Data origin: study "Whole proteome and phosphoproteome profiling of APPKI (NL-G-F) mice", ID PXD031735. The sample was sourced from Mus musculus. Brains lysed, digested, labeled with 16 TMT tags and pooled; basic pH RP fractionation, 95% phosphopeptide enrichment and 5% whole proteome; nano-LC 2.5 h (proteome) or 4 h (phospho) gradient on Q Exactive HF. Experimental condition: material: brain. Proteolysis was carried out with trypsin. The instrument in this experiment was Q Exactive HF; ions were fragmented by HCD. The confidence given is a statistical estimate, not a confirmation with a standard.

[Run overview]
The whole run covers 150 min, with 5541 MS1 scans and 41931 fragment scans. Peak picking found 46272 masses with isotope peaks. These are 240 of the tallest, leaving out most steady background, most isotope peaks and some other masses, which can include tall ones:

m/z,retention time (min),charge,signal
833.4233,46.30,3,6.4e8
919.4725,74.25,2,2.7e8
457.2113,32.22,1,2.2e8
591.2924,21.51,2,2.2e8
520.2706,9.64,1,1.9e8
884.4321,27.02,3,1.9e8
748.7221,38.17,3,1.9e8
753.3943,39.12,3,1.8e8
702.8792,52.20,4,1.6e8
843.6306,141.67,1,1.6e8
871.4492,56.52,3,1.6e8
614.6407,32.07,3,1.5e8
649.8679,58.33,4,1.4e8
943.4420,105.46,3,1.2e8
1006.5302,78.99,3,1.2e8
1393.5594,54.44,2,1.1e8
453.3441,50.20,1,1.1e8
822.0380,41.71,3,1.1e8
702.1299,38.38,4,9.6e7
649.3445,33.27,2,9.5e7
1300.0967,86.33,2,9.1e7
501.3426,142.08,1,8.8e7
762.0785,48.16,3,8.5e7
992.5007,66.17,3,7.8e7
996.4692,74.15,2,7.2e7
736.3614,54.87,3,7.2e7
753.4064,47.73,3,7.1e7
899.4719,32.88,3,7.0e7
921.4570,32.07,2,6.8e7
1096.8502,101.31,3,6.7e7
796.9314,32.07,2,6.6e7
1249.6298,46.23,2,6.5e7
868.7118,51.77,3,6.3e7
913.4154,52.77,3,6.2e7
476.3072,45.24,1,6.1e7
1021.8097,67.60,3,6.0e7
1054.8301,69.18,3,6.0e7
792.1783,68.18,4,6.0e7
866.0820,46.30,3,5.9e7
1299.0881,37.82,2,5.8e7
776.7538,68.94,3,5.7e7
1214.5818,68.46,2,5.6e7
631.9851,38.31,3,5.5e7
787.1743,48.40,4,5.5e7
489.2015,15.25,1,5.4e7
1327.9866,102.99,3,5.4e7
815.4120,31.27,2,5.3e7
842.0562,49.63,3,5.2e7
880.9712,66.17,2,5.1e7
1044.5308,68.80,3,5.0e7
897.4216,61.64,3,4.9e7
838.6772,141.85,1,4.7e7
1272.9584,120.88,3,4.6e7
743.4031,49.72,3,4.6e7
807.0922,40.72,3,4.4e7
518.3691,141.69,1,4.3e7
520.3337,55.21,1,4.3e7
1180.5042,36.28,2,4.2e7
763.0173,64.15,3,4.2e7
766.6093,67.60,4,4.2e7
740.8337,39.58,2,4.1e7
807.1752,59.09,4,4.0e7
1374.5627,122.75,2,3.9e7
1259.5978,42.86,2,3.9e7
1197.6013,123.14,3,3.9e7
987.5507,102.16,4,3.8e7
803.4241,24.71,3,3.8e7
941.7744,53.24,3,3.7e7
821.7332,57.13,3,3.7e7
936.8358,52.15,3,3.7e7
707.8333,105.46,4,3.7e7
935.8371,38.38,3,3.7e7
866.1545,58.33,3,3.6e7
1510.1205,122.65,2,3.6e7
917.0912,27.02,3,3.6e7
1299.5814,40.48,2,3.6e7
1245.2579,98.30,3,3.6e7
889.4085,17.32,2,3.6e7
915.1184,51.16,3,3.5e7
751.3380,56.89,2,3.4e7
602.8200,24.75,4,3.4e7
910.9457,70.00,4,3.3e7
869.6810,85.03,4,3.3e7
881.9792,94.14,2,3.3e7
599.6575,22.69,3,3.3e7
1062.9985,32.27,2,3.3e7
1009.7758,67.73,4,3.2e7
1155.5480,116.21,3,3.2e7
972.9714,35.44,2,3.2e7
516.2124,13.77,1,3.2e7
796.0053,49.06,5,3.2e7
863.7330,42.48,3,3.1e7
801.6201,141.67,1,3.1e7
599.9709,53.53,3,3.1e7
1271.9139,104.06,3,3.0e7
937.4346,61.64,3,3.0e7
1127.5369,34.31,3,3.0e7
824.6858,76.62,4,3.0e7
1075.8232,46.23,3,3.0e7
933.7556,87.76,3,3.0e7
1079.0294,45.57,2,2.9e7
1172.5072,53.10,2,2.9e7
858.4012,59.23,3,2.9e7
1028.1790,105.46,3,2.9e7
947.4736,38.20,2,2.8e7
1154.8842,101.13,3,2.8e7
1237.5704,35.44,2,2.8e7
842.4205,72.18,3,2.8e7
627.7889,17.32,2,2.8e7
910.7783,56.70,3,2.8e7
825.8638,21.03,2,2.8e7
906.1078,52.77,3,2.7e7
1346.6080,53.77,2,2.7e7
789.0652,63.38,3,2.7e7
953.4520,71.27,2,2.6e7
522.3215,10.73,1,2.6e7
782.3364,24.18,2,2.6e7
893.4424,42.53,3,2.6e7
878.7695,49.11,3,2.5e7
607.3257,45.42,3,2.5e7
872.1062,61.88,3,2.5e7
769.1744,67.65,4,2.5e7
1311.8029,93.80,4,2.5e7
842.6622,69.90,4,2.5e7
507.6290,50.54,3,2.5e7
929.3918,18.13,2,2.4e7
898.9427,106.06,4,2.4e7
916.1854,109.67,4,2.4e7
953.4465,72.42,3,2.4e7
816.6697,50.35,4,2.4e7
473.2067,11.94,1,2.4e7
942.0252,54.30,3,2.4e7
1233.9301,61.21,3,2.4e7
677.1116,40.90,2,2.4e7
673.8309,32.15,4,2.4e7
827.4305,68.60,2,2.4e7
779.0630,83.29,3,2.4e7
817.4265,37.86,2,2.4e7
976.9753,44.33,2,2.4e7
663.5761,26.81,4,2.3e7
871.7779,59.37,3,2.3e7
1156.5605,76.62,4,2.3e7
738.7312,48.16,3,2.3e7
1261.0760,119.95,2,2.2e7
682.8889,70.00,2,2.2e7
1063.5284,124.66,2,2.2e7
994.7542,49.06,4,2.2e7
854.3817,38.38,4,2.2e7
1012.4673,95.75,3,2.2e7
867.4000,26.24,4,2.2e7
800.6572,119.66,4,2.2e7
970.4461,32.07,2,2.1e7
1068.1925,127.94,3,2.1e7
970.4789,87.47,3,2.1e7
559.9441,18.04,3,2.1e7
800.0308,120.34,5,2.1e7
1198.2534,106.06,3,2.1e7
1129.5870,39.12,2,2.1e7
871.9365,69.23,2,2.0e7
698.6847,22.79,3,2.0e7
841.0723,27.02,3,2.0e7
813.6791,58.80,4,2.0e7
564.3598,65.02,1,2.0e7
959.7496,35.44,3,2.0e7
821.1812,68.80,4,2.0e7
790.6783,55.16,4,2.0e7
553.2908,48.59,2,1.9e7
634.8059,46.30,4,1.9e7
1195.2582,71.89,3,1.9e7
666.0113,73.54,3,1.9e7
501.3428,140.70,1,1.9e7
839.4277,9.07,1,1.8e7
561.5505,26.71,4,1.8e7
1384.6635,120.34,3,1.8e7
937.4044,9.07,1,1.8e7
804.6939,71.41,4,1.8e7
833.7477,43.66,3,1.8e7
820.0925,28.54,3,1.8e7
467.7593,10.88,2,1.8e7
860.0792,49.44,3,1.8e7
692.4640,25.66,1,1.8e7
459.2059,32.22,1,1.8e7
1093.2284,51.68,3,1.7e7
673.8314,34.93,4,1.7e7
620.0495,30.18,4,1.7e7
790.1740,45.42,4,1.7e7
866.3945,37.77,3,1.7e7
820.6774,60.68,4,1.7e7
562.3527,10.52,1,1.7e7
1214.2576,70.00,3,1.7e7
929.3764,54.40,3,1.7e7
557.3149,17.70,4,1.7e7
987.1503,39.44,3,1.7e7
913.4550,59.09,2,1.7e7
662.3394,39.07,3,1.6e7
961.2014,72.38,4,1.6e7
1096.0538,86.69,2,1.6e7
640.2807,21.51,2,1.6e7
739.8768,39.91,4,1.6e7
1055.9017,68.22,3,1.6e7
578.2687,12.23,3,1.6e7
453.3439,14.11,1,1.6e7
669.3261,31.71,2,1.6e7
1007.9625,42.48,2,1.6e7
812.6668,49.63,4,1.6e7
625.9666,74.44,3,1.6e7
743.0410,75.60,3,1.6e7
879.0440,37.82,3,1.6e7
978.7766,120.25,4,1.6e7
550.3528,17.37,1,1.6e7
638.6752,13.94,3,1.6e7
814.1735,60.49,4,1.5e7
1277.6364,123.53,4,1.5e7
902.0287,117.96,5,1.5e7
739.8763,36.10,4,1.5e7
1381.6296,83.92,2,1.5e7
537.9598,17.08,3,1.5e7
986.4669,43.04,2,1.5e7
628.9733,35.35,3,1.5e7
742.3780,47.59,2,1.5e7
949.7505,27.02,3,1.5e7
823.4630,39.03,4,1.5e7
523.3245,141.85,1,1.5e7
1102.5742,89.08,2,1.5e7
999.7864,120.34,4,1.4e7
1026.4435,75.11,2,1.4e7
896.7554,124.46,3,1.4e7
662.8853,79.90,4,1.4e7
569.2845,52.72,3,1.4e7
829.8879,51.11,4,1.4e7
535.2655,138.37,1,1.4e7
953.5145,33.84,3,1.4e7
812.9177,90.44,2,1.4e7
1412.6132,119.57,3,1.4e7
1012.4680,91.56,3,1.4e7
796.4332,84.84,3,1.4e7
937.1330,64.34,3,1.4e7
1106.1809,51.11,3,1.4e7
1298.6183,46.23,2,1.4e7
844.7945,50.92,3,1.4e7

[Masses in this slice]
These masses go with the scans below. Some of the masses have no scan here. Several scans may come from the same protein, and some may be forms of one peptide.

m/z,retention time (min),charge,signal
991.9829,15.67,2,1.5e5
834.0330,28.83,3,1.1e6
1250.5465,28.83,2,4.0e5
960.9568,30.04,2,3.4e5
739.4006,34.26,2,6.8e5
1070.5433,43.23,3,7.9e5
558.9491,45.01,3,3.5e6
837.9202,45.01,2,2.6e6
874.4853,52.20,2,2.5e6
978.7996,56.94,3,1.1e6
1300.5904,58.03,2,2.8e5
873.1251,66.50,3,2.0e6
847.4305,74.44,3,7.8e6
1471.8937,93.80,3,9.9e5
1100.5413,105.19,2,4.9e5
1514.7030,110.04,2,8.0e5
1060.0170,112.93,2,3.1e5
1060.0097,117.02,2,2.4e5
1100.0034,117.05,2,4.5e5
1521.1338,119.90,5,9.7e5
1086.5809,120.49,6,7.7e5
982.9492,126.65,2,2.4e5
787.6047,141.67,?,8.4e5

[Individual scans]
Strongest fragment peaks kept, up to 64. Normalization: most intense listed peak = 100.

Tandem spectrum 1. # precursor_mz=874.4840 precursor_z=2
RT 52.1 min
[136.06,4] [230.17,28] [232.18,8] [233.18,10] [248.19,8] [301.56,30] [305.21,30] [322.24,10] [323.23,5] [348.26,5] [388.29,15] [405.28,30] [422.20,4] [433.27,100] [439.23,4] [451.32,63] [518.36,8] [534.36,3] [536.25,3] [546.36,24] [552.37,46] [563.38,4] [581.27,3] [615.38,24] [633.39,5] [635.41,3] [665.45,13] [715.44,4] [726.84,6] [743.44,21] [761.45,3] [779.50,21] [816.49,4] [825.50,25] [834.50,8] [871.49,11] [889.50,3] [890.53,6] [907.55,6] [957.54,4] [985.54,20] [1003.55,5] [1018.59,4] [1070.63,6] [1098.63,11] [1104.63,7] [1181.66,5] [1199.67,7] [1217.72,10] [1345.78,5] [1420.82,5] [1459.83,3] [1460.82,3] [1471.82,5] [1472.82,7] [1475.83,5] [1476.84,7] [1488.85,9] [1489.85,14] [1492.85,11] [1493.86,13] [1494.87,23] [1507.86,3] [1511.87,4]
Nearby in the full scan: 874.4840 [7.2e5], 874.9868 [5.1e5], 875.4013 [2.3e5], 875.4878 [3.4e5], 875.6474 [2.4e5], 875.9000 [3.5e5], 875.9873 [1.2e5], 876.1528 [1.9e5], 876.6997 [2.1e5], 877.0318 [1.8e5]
Possible sequences: {"[TMTpro]-QLS[Phospho]QQNLTK[TMTpro]": 0.99}
Source protein: Adenomatous polyposis coli protein (Apc, Q61315)
Marked peaks: y1 451.32; y2 552.37; y3 665.45; y4 779.50; y5 907.55; b1 433.27; b2 546.36; y2-18 534.36; y5-17 890.53; y6-17 1018.59; y7-98 1104.63; y8-98 1217.72; b3-98 615.38; b4-98 743.44; b5-98 871.49; b6-98 985.54; b7-98 1098.63; b8-98 1199.67; a1 405.28; a2 518.36; prec-98^2 825.50; intact tag 305.21

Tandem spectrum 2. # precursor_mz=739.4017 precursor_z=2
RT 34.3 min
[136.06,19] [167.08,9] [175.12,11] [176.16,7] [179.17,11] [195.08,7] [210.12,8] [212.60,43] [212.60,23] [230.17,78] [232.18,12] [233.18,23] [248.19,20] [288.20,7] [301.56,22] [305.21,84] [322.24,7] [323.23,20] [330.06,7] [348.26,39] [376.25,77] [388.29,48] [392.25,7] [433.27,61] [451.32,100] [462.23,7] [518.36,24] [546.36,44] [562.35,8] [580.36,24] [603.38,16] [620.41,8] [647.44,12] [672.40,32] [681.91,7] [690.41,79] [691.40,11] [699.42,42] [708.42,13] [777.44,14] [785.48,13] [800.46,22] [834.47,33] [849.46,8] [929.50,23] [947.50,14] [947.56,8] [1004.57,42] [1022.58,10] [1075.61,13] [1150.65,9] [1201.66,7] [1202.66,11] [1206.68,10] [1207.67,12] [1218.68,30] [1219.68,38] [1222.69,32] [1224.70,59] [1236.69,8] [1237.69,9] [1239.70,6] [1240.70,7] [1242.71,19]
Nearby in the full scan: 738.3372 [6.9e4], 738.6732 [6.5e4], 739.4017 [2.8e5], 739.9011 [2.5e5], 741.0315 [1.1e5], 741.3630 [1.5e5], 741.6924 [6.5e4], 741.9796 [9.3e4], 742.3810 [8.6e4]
Possible sequences: {"[TMTpro]-AGLGS[Phospho]QEK[TMTpro]": 0.99}
Source protein: SH3 and multiple ankyrin repeat domains protein 1 (Shank1, D3YZU1)
Marked peaks: y1 451.32; y2 580.36; y3 708.42; b1 376.25; b2 433.27; b3 546.36; b4 603.38; y2-18 562.35; y3-17 691.40; y4-98 777.44; y5-98 834.47; y6-98 947.56; y7-98 1004.57; b5-98 672.40; b6-98 800.46; b7-98 929.50; a1 348.26; a3 518.36; prec-98^2 690.41; intact tag 305.21

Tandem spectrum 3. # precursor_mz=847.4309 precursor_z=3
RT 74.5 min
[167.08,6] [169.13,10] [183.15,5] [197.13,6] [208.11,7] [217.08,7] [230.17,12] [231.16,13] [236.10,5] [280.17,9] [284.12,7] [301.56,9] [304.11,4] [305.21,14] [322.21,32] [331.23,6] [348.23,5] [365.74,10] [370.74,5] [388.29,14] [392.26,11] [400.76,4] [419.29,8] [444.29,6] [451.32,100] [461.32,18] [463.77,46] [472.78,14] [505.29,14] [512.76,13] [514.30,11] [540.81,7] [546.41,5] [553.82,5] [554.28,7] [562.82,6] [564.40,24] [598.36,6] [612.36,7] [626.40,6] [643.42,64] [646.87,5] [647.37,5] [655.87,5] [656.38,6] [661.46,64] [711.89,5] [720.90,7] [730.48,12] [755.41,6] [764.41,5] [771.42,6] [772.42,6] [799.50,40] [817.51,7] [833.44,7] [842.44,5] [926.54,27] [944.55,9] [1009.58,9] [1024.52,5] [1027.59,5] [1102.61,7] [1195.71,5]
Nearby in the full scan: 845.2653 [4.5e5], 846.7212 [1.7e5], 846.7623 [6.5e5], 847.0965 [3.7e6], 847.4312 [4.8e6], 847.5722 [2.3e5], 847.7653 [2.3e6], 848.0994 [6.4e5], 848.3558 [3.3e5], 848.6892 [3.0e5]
Possible sequences: {"[TMTpro]-RIS[Phospho]PADTPVSESSS[Phospho]PLK[TMTpro] at M+1": 0.80, "other": 0.20}
Source protein: T-box brain protein 1 (Tbr1, Q64336), if the peptide is right
Marked peaks: y1 451.32; y2 564.40; y3 661.46; y3^2 331.23; b1 461.32; b1^2 231.16; b6 1024.52; b6^2 512.76; y4-98 730.48; y4-98^2 365.74; y5-98 817.51; b3-98 643.42; b3-98^2 322.21; b4-98^2 370.74; b6-98 926.54; b6-98^2 463.77; b7-98 1027.59; b7-98^2 514.30; b7-18^2 554.28; b8-98^2 562.82; b9-98^2 612.36; b10-98^2 655.87; a2 546.41; internal-PV-28 169.13; internal-PV 197.13; internal-DT 217.08; internal-PAD 284.12; internal-SES 304.11; intact tag 305.21; b10-98^2 iso1 656.38

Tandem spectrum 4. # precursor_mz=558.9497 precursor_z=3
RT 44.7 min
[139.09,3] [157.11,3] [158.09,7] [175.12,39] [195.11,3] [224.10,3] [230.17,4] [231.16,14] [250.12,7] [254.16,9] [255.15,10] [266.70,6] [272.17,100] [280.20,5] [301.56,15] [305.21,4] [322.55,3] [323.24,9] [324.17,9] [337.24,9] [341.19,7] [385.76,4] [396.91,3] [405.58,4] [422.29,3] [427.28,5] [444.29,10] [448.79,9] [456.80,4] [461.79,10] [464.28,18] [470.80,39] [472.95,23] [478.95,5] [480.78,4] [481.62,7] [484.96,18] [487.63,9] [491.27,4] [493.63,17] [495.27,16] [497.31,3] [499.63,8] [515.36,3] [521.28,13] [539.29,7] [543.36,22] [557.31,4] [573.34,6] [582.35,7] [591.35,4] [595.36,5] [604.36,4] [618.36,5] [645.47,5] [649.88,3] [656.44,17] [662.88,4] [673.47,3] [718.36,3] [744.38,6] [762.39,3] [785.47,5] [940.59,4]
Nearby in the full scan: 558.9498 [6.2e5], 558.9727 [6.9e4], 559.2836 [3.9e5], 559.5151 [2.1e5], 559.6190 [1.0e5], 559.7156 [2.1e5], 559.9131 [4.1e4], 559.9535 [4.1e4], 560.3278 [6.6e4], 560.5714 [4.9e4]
Possible sequences: {"[TMTpro]-RVLPT[Phospho]SPTS[Phospho]PR": 0.60, "[TMTpro]-RVLPTS[Phospho]PTS[Phospho]PR": 0.35}
The site of the modification is ambiguous.
Source protein: SH3 and multiple ankyrin repeat domains protein 1 (Shank1, D3YZU1)
Marked peaks, taking the likeliest candidate: y1 175.12; y2 272.17; b1^2 231.16; b3 673.47; b3^2 337.24; b4^2 385.76; y1-18 157.11; y1-17 158.09; y2-18 254.16; y2-17 255.15; y3-98 341.19; y5-98 539.29; b2-17 543.36; b3-17 656.44; b5-98^2 427.28; b6-98 940.59; b6-98^2 470.80; a3 645.47; intact tag 305.21

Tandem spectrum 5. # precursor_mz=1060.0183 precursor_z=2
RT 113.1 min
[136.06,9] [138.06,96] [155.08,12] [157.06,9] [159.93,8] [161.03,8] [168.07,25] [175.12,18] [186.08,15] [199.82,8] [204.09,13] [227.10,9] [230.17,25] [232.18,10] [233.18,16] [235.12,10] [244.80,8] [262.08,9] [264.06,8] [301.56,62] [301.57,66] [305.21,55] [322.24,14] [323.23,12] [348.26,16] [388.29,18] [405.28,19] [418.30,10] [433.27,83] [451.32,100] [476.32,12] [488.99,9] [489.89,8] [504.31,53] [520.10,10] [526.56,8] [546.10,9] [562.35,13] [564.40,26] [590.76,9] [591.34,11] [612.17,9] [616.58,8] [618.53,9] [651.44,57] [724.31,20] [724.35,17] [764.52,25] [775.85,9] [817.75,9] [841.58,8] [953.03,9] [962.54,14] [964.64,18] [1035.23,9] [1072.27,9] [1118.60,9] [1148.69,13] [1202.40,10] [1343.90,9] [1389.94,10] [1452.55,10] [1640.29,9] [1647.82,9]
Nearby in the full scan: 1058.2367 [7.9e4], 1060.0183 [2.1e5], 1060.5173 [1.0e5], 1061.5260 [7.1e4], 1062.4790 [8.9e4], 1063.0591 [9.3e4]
Possible sequences: {"[TMTpro]-QASS[Phospho]DS[Phospho]DSILSLK[TMTpro]": 0.95}
Source protein: Adenomatous polyposis coli protein (Apc, Q61315)
Marked peaks: y1 451.32; y2 564.40; y3 651.44; y4 764.52; y6 964.64; b1 433.27; b2 504.31; b3 591.34; y8-98 1148.69; a1 405.28; a2 476.32; intact tag 305.21

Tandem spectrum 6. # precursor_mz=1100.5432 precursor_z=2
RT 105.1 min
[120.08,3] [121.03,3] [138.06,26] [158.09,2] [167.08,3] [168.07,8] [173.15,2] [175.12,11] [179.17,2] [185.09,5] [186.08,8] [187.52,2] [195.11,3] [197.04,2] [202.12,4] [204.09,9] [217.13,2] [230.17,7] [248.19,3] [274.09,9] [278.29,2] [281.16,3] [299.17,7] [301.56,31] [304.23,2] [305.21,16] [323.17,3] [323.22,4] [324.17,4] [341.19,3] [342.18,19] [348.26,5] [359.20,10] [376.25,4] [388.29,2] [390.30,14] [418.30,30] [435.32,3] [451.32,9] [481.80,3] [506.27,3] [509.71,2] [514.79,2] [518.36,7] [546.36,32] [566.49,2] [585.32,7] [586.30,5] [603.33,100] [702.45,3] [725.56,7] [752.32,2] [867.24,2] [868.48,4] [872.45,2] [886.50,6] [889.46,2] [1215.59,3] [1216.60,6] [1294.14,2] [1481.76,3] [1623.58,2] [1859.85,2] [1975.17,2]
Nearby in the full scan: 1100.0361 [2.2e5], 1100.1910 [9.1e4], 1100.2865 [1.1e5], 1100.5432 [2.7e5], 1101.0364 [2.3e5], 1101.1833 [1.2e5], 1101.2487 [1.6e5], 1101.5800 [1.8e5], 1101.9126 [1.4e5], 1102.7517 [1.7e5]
Possible sequences: {"[TMTpro]-LQPSSS[Phospho]PETGLDPFPSR at M+1": 0.60, "[TMTpro]-LQPS[Phospho]SSPETGLDPFPSR at M+1": 0.15, "[TMTpro]-LQPSS[Phospho]SPETGLDPFPSR at M+1": 0.15}
The site of the modification is ambiguous.
Source protein: Ataxin-2-like protein (Atxn2l, Q7TQH0)
Marked peaks, taking the likeliest candidate: y1 175.12; y3 359.20; y4 506.27; y5 603.33; y11 1215.59; b1 418.30; b2 546.36; y1-17 158.09; y3-18 341.19; y3-17 342.18; y5-18 585.32; y5-17 586.30; b6-98 886.50; a1 390.30; a2 518.36; internal-PS-18 167.08; internal-PS 185.09; immonium F 120.08; intact tag 305.21; y11 iso1 1216.60

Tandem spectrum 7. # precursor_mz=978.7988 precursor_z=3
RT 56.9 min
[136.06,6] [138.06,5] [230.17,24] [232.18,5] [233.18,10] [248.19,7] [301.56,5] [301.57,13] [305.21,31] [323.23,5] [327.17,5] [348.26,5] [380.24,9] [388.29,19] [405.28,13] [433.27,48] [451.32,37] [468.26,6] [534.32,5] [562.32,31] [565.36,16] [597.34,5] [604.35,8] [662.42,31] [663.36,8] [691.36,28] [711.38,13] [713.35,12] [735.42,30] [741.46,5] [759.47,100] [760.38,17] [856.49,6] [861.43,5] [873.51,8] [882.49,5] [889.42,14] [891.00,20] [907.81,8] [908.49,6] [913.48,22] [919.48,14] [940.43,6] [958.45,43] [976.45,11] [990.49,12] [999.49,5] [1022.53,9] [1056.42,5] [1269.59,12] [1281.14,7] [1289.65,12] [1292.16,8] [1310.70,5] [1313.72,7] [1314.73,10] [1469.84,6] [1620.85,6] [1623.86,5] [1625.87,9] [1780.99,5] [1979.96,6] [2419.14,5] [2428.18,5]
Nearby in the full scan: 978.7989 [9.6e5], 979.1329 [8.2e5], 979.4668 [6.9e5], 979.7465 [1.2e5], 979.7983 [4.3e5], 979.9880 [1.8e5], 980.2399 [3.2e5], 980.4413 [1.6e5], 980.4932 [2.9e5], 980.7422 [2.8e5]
Possible sequences: {"[TMTpro]-QEES[Phospho]ES[Phospho]PVDRPLTENPPNK[TMTpro]": 0.99}
Source protein: SRSF protein kinase 1 (Srpk1, O70551)
Marked peaks: y1 451.32; y2 565.36; y3 662.42; y4 759.47; y4^2 380.24; y5 873.51; y10 1469.84; y10^2 735.42; y13 1780.99; y13^2 891.00; b1 433.27; b2 562.32; b3 691.36; y4-18 741.46; y5-17 856.49; y13-17^2 882.49; b4-98 760.38; b5-98 889.42; b6-98 1056.42; a1 405.28; a2 534.32; a3 663.36; internal-PVDR 468.26; intact tag 305.21

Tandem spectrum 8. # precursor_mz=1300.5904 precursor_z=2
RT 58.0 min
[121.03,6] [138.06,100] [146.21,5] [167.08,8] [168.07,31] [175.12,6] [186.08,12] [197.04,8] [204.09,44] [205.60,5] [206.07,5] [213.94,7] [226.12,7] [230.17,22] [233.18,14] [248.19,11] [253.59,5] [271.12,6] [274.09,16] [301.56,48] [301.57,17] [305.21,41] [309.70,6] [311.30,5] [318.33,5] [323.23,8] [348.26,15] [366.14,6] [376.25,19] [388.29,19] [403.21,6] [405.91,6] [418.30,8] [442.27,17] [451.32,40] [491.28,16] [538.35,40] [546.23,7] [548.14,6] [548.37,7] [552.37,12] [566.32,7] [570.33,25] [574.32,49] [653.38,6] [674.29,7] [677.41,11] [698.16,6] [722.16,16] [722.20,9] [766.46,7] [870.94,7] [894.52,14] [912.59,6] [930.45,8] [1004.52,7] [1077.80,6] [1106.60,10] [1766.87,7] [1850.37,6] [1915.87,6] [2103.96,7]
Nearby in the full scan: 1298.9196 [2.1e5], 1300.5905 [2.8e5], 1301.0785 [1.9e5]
Possible sequences: {"[TMTpro]-ADT[Phospho]PS[Phospho]GDEQEPN[Deamidated]GALDSK[TMTpro]": 0.75, "[TMTpro]-ADT[Phospho]PS[Phospho]GDEQEPNGALDSK[TMTpro] at M+1": 0.10}
The 1 Da shift has two readings: isotope or deamidation.
Source protein: SRSF protein kinase 1 (Srpk1, O70551)
Marked peaks, taking the likeliest candidate: y1 451.32; y2 538.35; y3 653.38; y4 766.46; y6 894.52; y8 1106.60; b1 376.25; b2 491.28; b3-98 574.32; a1 348.26; intact tag 305.21

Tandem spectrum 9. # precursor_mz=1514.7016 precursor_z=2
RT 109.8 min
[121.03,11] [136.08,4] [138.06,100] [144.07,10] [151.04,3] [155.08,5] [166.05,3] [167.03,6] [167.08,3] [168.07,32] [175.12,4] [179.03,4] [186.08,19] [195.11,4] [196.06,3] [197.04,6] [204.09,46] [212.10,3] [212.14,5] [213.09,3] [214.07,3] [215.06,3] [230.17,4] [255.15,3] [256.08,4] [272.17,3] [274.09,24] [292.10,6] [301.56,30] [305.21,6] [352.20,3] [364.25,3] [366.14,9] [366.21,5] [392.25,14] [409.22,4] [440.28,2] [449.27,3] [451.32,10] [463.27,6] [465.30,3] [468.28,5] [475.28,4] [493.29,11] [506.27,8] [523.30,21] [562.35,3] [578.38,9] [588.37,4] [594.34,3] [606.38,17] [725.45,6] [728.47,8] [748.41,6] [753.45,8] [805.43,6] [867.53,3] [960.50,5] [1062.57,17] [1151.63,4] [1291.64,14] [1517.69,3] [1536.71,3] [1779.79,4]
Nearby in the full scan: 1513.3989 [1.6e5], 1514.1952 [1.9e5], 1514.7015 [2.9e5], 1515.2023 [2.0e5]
Possible sequences: {"[TMTpro]-STLFLS[Phospho]TDAGDEDGGDSGLGPGAPPGPR at M+1": 0.60, "[TMTpro]-STLFLST[Phospho]DAGDEDGGDSGLGPGAPPGPR at M+1": 0.30}
The site of the modification is ambiguous.
Source protein: SH3 and multiple ankyrin repeat domains protein 1 (Shank1, D3YZU1)
Marked peaks, taking the likeliest candidate: y1 175.12; y2 272.17; y5 523.30; y6 594.34; y8 748.41; y9 805.43; y12 1062.57; y15 1291.64; b1 392.25; b2 493.29; b3 606.38; b4 753.45; y2-17 255.15; y4-17 409.22; y5-17 506.27; y17-18 1517.69; b2-18 475.28; b3-18 588.37; b8-98 1151.63; a1 364.25; a2 465.30; a3 578.38; a4 725.45; internal-GPG 212.10; intact tag 305.21

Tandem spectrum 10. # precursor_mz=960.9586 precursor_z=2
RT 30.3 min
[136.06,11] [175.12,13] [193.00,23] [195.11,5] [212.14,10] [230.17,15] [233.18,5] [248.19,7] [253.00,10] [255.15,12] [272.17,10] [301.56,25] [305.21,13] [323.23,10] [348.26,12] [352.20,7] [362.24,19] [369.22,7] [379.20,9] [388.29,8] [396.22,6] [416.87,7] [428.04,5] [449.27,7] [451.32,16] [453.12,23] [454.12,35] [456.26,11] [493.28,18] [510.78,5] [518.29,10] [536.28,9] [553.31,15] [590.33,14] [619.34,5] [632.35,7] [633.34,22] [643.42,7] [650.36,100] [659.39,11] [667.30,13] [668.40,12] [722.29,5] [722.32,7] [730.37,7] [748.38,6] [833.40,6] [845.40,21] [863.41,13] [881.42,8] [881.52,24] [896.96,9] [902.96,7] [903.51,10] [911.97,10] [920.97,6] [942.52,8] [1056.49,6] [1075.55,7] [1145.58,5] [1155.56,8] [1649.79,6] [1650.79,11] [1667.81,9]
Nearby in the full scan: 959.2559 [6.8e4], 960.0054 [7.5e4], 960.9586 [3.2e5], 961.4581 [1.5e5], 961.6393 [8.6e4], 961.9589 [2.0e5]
Possible sequences: {"[TMTpro]-GSS[Phospho]TEDGPGVPPPSPR": 0.70, "[TMTpro]-GSST[Phospho]EDGPGVPPPSPR": 0.25}
The site of the modification is ambiguous.
Source protein: SH3 and multiple ankyrin repeat domains protein 1 (Shank1, D3YZU1)
Marked peaks, taking the likeliest candidate: y1 175.12; y2 272.17; y4 456.26; y5 553.31; y6 650.36; y9 903.51; y11 1075.55; b1 362.24; b2 449.27; y2-17 255.15; y5-17 536.28; y6-18 632.35; y6-17 633.34; y10-18 942.52; b3-98 518.29; b4-98 619.34; b5-98 748.38; b6-98 863.41; prec-98^2 911.97; internal-PPPS 379.20; intact tag 305.21

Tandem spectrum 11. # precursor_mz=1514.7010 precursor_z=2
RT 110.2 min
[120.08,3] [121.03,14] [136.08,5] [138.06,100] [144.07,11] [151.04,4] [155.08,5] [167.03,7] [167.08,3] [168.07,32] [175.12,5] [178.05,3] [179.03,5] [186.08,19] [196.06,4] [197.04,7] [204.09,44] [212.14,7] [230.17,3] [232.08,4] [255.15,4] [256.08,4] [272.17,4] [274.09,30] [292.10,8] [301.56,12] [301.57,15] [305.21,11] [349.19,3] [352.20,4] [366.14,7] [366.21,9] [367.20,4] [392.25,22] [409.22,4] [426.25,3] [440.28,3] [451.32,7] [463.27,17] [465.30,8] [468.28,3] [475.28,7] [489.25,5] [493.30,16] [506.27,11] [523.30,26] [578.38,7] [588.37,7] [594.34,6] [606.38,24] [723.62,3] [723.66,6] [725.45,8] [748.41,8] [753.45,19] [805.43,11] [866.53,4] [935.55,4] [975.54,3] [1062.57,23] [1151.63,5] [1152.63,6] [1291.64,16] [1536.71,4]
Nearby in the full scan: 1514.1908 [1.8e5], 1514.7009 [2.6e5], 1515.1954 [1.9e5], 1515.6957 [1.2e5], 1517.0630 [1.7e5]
Possible sequences: {"[TMTpro]-STLFLS[Phospho]TDAGDEDGGDSGLGPGAPPGPR at M+1": 0.65, "[TMTpro]-STLFLST[Phospho]DAGDEDGGDSGLGPGAPPGPR at M+1": 0.35}
The site of the modification is ambiguous.
Source protein: SH3 and multiple ankyrin repeat domains protein 1 (Shank1, D3YZU1)
Marked peaks, taking the likeliest candidate: y1 175.12; y2 272.17; y4 426.25; y5 523.30; y6 594.34; y8 748.41; y9 805.43; y11 975.54; y12 1062.57; y15 1291.64; b1 392.25; b2 493.30; b3 606.38; b4 753.45; b5 866.53; y2-17 255.15; y4-17 409.22; y5-17 506.27; b2-18 475.28; b3-18 588.37; b6-98 935.55; b8-98 1151.63; a2 465.30; a3 578.38; a4 725.45; internal-PPGP 349.19; immonium F 120.08; intact tag 305.21; b8-98 iso1 1152.63

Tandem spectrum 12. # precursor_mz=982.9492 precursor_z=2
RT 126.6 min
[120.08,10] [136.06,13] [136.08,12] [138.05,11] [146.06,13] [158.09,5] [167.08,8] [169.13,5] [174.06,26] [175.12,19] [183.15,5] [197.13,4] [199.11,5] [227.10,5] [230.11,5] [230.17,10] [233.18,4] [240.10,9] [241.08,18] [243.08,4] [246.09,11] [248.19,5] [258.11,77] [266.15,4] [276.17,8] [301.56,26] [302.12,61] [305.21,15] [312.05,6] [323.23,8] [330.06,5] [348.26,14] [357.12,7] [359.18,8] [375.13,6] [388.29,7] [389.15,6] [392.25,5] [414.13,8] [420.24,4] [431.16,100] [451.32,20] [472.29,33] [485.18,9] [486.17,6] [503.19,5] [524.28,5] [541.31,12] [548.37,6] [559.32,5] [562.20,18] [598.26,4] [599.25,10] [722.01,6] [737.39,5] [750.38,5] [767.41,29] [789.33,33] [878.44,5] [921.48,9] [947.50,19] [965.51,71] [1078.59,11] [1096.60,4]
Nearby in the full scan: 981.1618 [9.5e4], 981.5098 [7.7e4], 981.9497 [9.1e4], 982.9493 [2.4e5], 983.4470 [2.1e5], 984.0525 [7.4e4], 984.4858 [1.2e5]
Possible sequences: {"[Acetyl]-MQEMNLLPTPES[Phospho]PVTR": 0.90, "[Acetyl]-MQEMNLLPT[Phospho]PESPVTR": 0.10}
The site of the modification is ambiguous.
Source protein: 26S proteasome regulatory subunit 6A (Psmc3, O88685)
Marked peaks, taking the likeliest candidate: y1 175.12; y2 276.17; y4 472.29; b1 174.06; b2 302.12; b3 431.16; b4 562.20; b6 789.33; y1-17 158.09; y5-98 541.31; y7-98 767.41; y9-98 965.51; y10-98 1078.59; b3-17 414.13; a1 146.06; internal-PV-28 169.13; internal-PV 197.13; internal-PT 199.11; internal-PE 227.10; internal-QE-28 230.11; internal-QE-18 240.10; internal-MN 246.09; internal-QE 258.11; internal-EMN-18 357.12; internal-MNL 359.18; internal-EMN 375.13; internal-QEM 389.15; internal-QEMN 503.19

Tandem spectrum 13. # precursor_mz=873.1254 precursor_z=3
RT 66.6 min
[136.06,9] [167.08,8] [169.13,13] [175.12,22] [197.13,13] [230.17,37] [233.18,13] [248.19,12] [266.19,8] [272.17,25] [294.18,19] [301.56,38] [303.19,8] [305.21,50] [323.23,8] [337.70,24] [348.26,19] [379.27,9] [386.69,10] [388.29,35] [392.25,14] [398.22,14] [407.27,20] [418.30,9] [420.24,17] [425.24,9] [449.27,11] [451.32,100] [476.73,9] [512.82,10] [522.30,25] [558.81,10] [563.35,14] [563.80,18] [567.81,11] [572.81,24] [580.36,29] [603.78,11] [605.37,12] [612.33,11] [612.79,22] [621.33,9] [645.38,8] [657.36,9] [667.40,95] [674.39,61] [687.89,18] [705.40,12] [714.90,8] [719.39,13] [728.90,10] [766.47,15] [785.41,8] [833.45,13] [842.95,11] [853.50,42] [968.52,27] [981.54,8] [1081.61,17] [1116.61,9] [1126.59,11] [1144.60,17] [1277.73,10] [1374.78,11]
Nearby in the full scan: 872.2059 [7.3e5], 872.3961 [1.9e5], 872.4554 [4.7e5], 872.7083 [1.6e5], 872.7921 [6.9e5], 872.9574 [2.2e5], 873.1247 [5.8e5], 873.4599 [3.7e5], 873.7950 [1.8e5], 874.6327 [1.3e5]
Possible sequences: {"[TMTpro]-SGRS[Phospho]PTGNTPPVIDSVSEK[TMTpro] at M+1": 0.85, "other": 0.15}
Source protein: Adenomatous polyposis coli protein (Apc, Q61315)
Marked peaks: y1 451.32; y2 580.36; y3 667.40; y4 766.47; y5 853.50; y6 968.52; y7 1081.61; y9 1277.73; y10 1374.78; y10^2 687.89; b1 392.25; b2 449.27; b3 605.37; b3^2 303.19; b4^2 386.69; b3-18^2 294.18; b4-98 674.39; b4-98^2 337.70; b6-18^2 476.73; b9-98 1144.60; b9-98^2 572.81; b9-18^2 612.79; b10-98^2 621.33; b12-98^2 719.39; b14-98^2 833.45; internal-PV-28 169.13; internal-PV 197.13; internal-PPVI 407.27; internal-PVID 425.24; internal-PPVID 522.30; intact tag 305.21

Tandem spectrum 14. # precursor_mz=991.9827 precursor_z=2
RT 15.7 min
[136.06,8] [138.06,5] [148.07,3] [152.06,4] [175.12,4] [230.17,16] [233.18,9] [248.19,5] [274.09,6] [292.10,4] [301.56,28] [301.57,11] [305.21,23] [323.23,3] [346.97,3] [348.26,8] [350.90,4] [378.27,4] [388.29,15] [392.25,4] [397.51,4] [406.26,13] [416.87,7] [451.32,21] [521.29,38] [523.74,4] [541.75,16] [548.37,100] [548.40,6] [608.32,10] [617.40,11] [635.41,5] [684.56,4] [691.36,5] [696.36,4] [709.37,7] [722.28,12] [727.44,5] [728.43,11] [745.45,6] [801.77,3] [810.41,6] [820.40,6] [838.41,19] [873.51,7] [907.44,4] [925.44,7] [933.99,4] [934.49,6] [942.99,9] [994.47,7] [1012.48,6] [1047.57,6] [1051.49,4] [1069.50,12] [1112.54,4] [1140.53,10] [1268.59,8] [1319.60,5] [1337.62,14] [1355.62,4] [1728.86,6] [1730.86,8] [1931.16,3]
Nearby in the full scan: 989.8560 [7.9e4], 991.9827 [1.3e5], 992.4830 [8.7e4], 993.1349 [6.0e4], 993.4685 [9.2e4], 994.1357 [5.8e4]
Possible sequences: {"[TMTpro]-TDSTESSGAQS[Phospho]PK[TMTpro]": 0.99}
Source protein: a variant or close relative of Adenomatous polyposis coli protein (Apc, Q61315)
Marked peaks: y1 451.32; y2 548.37; b1 406.26; b2 521.29; b3 608.32; b4 709.37; b5 838.41; b6 925.44; b7 1012.48; b8 1069.50; b9 1140.53; b10 1268.59; y3-98 617.40; y4-98 745.45; y6-98 873.51; y8-98 1047.57; b4-18 691.36; b5-18 820.40; b6-18 907.44; b7-18 994.47; b8-18 1051.49; b11-98 1337.62; a1 378.27; a5 810.41; a9 1112.54; prec-98^2 942.99; intact tag 305.21

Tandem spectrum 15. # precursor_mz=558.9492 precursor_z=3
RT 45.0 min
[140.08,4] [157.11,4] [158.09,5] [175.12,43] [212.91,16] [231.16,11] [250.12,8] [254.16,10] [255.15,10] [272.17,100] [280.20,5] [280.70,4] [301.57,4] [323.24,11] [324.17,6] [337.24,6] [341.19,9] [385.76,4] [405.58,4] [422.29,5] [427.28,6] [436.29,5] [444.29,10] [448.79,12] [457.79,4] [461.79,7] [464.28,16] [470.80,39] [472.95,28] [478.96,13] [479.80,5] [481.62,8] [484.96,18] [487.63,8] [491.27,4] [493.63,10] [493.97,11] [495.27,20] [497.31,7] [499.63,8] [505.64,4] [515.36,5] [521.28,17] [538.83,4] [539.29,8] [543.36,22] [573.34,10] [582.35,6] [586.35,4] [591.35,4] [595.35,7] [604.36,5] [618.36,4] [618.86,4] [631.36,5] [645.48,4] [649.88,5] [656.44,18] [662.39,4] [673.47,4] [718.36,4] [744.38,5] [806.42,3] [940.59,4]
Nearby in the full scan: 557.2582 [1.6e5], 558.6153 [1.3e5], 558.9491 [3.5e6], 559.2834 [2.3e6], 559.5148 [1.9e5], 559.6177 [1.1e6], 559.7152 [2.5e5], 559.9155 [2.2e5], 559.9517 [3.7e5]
Possible sequences: {"[TMTpro]-RVLPTS[Phospho]PTS[Phospho]PR": 0.80, "[TMTpro]-RVLPT[Phospho]SPTS[Phospho]PR": 0.15}
The site of the modification is ambiguous.
Source protein: SH3 and multiple ankyrin repeat domains protein 1 (Shank1, D3YZU1)
Marked peaks, taking the likeliest candidate: y1 175.12; y2 272.17; b1^2 231.16; b2^2 280.70; b3 673.47; b3^2 337.24; b4^2 385.76; b5^2 436.29; y1-18 157.11; y1-17 158.09; y2-18 254.16; y2-17 255.15; y3-98 341.19; y5-98 539.29; b2-17 543.36; b3-17 656.44; b5-18^2 427.28; b6-98 940.59; b6-98^2 470.80; a3 645.48

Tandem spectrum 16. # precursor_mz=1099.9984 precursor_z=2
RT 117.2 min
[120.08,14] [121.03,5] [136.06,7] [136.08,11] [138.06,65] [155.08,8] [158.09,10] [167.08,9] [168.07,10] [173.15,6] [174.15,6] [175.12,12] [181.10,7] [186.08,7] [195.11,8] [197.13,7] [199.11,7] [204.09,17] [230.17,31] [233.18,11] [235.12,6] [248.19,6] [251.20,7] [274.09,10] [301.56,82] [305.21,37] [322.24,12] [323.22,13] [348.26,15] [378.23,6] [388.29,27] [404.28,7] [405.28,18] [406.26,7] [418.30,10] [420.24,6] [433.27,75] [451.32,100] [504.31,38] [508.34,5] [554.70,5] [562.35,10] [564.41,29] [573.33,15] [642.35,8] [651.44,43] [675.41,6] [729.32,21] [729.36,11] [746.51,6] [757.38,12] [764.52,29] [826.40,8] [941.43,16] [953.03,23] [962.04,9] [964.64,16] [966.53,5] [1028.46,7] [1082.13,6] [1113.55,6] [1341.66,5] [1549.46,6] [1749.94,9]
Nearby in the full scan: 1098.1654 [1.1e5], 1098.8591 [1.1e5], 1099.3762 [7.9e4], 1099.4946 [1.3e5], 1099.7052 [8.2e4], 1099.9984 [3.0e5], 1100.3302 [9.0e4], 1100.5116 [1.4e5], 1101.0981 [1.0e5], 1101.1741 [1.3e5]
Relative to scan 5, the neutral mass is about 79.96 Da heavier. Recurring here: scan 5's b1, b2, y1, y2, y3, y4 and y6.
Possible sequences: {"[TMTpro]-QAS[Phospho]S[Phospho]DS[Phospho]DSILSLK[TMTpro]": 0.98}
Source protein: Adenomatous polyposis coli protein (Apc, Q61315)
Marked peaks: y1 451.32; y2 564.41; y3 651.44; y4 764.52; y6 964.64; b1 433.27; b2 504.31; y4-18 746.51; b3-98 573.33; a1 405.28; intact tag 305.21

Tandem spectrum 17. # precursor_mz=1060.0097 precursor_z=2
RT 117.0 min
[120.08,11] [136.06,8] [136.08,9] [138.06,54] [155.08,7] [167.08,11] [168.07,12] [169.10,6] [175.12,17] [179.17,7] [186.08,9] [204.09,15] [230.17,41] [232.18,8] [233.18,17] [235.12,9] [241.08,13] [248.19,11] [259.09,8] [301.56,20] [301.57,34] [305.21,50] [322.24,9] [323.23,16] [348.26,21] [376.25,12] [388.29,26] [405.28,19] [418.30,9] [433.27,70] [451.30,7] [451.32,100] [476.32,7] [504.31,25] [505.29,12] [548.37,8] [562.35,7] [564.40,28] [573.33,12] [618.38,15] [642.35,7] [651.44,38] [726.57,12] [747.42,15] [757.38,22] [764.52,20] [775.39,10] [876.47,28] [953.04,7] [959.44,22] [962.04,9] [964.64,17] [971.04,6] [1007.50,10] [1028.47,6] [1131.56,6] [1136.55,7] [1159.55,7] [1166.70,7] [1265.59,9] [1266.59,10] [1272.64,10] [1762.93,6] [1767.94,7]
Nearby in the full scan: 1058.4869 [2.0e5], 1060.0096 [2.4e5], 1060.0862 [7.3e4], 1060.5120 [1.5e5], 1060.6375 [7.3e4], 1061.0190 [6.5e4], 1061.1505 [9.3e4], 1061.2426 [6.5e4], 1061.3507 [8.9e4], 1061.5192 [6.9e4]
Possible sequences: {"[TMTpro]-QAS[Phospho]S[Phospho]DSDSILSLK[TMTpro]": 0.50, "[TMTpro]-QAS[Phospho]SDS[Phospho]DSILSLK[TMTpro]": 0.30, "[TMTpro]-QASS[Phospho]DS[Phospho]DSILSLK[TMTpro]": 0.10}
The site of the modification is ambiguous.
Source protein: Adenomatous polyposis coli protein (Apc, Q61315)
Marked peaks, taking the likeliest candidate: y1 451.32; y2 564.40; y3 651.44; y4 764.52; y6 964.64; y8 1166.70; b1 433.27; b2 504.31; b3-98 573.33; a1 405.28; a2 476.32; intact tag 305.21

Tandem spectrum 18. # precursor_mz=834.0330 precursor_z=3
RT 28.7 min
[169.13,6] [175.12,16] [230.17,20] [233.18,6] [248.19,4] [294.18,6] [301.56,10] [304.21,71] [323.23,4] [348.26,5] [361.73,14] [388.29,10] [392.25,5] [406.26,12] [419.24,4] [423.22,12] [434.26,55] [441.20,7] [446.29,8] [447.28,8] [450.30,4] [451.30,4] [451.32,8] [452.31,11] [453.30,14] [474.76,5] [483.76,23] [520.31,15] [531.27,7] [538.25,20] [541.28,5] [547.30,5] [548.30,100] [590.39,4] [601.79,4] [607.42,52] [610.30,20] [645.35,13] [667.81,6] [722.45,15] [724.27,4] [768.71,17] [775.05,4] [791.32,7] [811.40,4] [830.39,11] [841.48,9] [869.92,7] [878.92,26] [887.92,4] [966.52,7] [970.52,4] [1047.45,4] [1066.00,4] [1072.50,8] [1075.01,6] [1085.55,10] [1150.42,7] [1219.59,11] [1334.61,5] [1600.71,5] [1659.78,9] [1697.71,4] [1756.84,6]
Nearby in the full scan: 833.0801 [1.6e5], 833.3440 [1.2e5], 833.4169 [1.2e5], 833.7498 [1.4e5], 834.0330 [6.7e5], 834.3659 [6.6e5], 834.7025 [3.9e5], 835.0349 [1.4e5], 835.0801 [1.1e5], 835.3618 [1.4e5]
Possible sequences: {"[TMTpro]-ENPPVEDS[Phospho]S[Phospho]DEDDK[TMTpro]R": 0.99}
Source protein: Dolichyl-diphosphooligosaccharide--protein glycosyltransferase subunit STT3B (Stt3b, Q3TDQ1)
Marked peaks: y1 175.12; y2 607.42; y2^2 304.21; y3 722.45; y3^2 361.73; y4^2 419.24; y5 966.52; y5^2 483.76; y6^2 541.28; b1 434.26; b2 548.30; b3 645.35; b5 841.48; b6 970.52; b7 1085.55; y2-17 590.39; y5-18^2 474.76; b2-17 531.27; a1 406.26; a2 520.31; internal-PPV 294.18; internal-PPVE 423.22; internal-PVED 441.20; internal-PPVED 538.25

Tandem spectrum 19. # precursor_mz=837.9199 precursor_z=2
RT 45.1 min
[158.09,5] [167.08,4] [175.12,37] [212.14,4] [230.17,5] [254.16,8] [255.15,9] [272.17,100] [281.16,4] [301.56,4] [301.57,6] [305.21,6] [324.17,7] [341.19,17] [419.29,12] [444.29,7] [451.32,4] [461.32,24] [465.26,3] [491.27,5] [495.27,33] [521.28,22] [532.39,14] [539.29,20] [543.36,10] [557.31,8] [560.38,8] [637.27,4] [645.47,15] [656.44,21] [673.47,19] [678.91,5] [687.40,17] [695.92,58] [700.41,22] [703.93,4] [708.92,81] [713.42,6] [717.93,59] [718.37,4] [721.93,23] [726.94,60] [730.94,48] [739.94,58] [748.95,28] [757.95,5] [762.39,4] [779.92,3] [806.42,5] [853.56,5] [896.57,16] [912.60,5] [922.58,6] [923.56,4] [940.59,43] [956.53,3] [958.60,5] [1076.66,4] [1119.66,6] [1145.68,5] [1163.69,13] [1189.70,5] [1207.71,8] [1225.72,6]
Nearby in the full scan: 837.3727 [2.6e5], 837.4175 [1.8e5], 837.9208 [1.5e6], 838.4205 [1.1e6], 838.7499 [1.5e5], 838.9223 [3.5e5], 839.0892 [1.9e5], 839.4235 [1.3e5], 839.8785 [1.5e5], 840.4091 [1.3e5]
Possible sequences: {"[TMTpro]-RVLPTS[Phospho]PTS[Phospho]PR": 0.90, "[TMTpro]-RVLPT[Phospho]SPTS[Phospho]PR": 0.10}
The site of the modification is ambiguous.
Source protein: SH3 and multiple ankyrin repeat domains protein 1 (Shank1, D3YZU1)
Marked peaks, taking the likeliest candidate: y1 175.12; y2 272.17; y5 637.27; b1 461.32; b2 560.38; b3 673.47; y1-17 158.09; y2-18 254.16; y2-17 255.15; y3-98 341.19; y5-98 539.29; b2-17 543.36; b3-17 656.44; b5-18 853.56; b6-98 940.59; a2 532.39; a3 645.47; intact tag 305.21

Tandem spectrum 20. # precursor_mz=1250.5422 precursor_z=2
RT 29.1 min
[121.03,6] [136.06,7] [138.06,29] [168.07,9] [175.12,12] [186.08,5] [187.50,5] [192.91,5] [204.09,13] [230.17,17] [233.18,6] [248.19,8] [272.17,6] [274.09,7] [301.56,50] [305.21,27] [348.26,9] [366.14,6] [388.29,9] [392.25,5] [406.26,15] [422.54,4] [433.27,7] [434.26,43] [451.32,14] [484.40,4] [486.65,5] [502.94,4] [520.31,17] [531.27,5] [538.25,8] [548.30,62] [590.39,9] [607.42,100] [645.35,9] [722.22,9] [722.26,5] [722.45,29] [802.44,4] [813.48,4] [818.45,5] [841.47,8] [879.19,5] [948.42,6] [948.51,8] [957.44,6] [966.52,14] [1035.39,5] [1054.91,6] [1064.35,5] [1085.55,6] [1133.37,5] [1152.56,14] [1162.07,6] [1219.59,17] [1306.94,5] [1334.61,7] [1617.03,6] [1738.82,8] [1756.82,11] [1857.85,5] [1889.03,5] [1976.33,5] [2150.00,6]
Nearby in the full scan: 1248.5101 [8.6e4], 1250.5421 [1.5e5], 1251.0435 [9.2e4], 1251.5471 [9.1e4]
The same neutral mass as scan 18, in a different charge state and at about the same time. Shared peaks include scan 18's b2, b3, b5, b7, y1, y2, y3 and y5.
Possible sequences: {"[TMTpro]-ENPPVEDS[Phospho]S[Phospho]DEDDK[TMTpro]R": 0.99}
Source protein: Dolichyl-diphosphooligosaccharide--protein glycosyltransferase subunit STT3B (Stt3b, Q3TDQ1)
Marked peaks: y1 175.12; y2 607.42; y3 722.45; y5 966.52; b1 434.26; b2 548.30; b3 645.35; b5 841.47; b7 1085.55; y2-17 590.39; y5-18 948.51; b2-17 531.27; a1 406.26; a2 520.31; a5 813.48; internal-PPVED 538.25; intact tag 305.21

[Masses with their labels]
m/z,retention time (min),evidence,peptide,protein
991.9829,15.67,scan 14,[TMTpro]-TDSTESSGAQS[Phospho]PK[TMTpro],a variant or close relative of Apc
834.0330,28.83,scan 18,[TMTpro]-ENPPVEDS[Phospho]S[Phospho]DEDDK[TMTpro]R,Stt3b
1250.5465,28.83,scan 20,[TMTpro]-ENPPVEDS[Phospho]S[Phospho]DEDDK[TMTpro]R,Stt3b
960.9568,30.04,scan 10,[TMTpro]-GSS[Phospho]TEDGPGVPPPSPR (site uncertain),Shank1
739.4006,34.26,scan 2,[TMTpro]-AGLGS[Phospho]QEK[TMTpro],Shank1
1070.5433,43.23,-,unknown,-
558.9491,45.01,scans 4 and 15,[TMTpro]-RVLPTS[Phospho]PTS[Phospho]PR (site uncertain),Shank1
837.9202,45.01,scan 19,[TMTpro]-RVLPTS[Phospho]PTS[Phospho]PR (site uncertain),Shank1
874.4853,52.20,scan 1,[TMTpro]-QLS[Phospho]QQNLTK[TMTpro],Apc
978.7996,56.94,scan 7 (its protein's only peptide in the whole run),[TMTpro]-QEES[Phospho]ES[Phospho]PVDRPLTENPPNK[TMTpro],Srpk1 (rests on one peptide)
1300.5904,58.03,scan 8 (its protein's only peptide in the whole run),[TMTpro]-ADT[Phospho]PS[Phospho]GDEQEPN[Deamidated]GALDSK[TMTpro] (uncertain),Srpk1 (rests on one peptide)
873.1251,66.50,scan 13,[TMTpro]-SGRS[Phospho]PTGNTPPVIDSVSEK[TMTpro] at M+1,Apc
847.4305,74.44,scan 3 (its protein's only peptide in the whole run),[TMTpro]-RIS[Phospho]PADTPVSESSS[Phospho]PLK[TMTpro] at M+1 (uncertain),"Tbr1, if the peptide is right (rests on one peptide)"
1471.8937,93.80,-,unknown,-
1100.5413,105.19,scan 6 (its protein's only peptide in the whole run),[TMTpro]-LQPSSS[Phospho]PETGLDPFPSR at M+1 (site uncertain),Atxn2l (rests on one peptide)
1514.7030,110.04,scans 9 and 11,[TMTpro]-STLFLS[Phospho]TDAGDEDGGDSGLGPGAPPGPR at M+1 (site uncertain),Shank1
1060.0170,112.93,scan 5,[TMTpro]-QASS[Phospho]DS[Phospho]DSILSLK[TMTpro],Apc
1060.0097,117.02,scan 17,[TMTpro]-QAS[Phospho]S[Phospho]DSDSILSLK[TMTpro] (site uncertain),Apc
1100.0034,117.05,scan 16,[TMTpro]-QAS[Phospho]S[Phospho]DS[Phospho]DSILSLK[TMTpro],Apc
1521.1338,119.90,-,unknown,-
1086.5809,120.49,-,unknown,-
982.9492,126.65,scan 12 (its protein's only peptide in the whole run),[Acetyl]-MQEMNLLPTPES[Phospho]PVTR (site uncertain),Psmc3 (rests on one peptide)
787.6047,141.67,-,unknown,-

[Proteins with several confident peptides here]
- Scans 1, 5, 13, 14, 16 and 17: 4 peptides of Adenomatous polyposis coli protein (Apc, Q61315) or of its close relatives.
- Scans 2, 4, 9, 10, 11, 15 and 19: 4 peptides of SH3 and multiple ankyrin repeat domains protein 1 (Shank1, D3YZU1). These scans cover residues 1258-1285, 1430-1437 and 1515-1541 of its 2167 residues.
- Scans 7 and 8: 2 peptides of SRSF protein kinase 1 (Srpk1, O70551). These scans cover residues 306-324 and 446-463 of its 648 residues.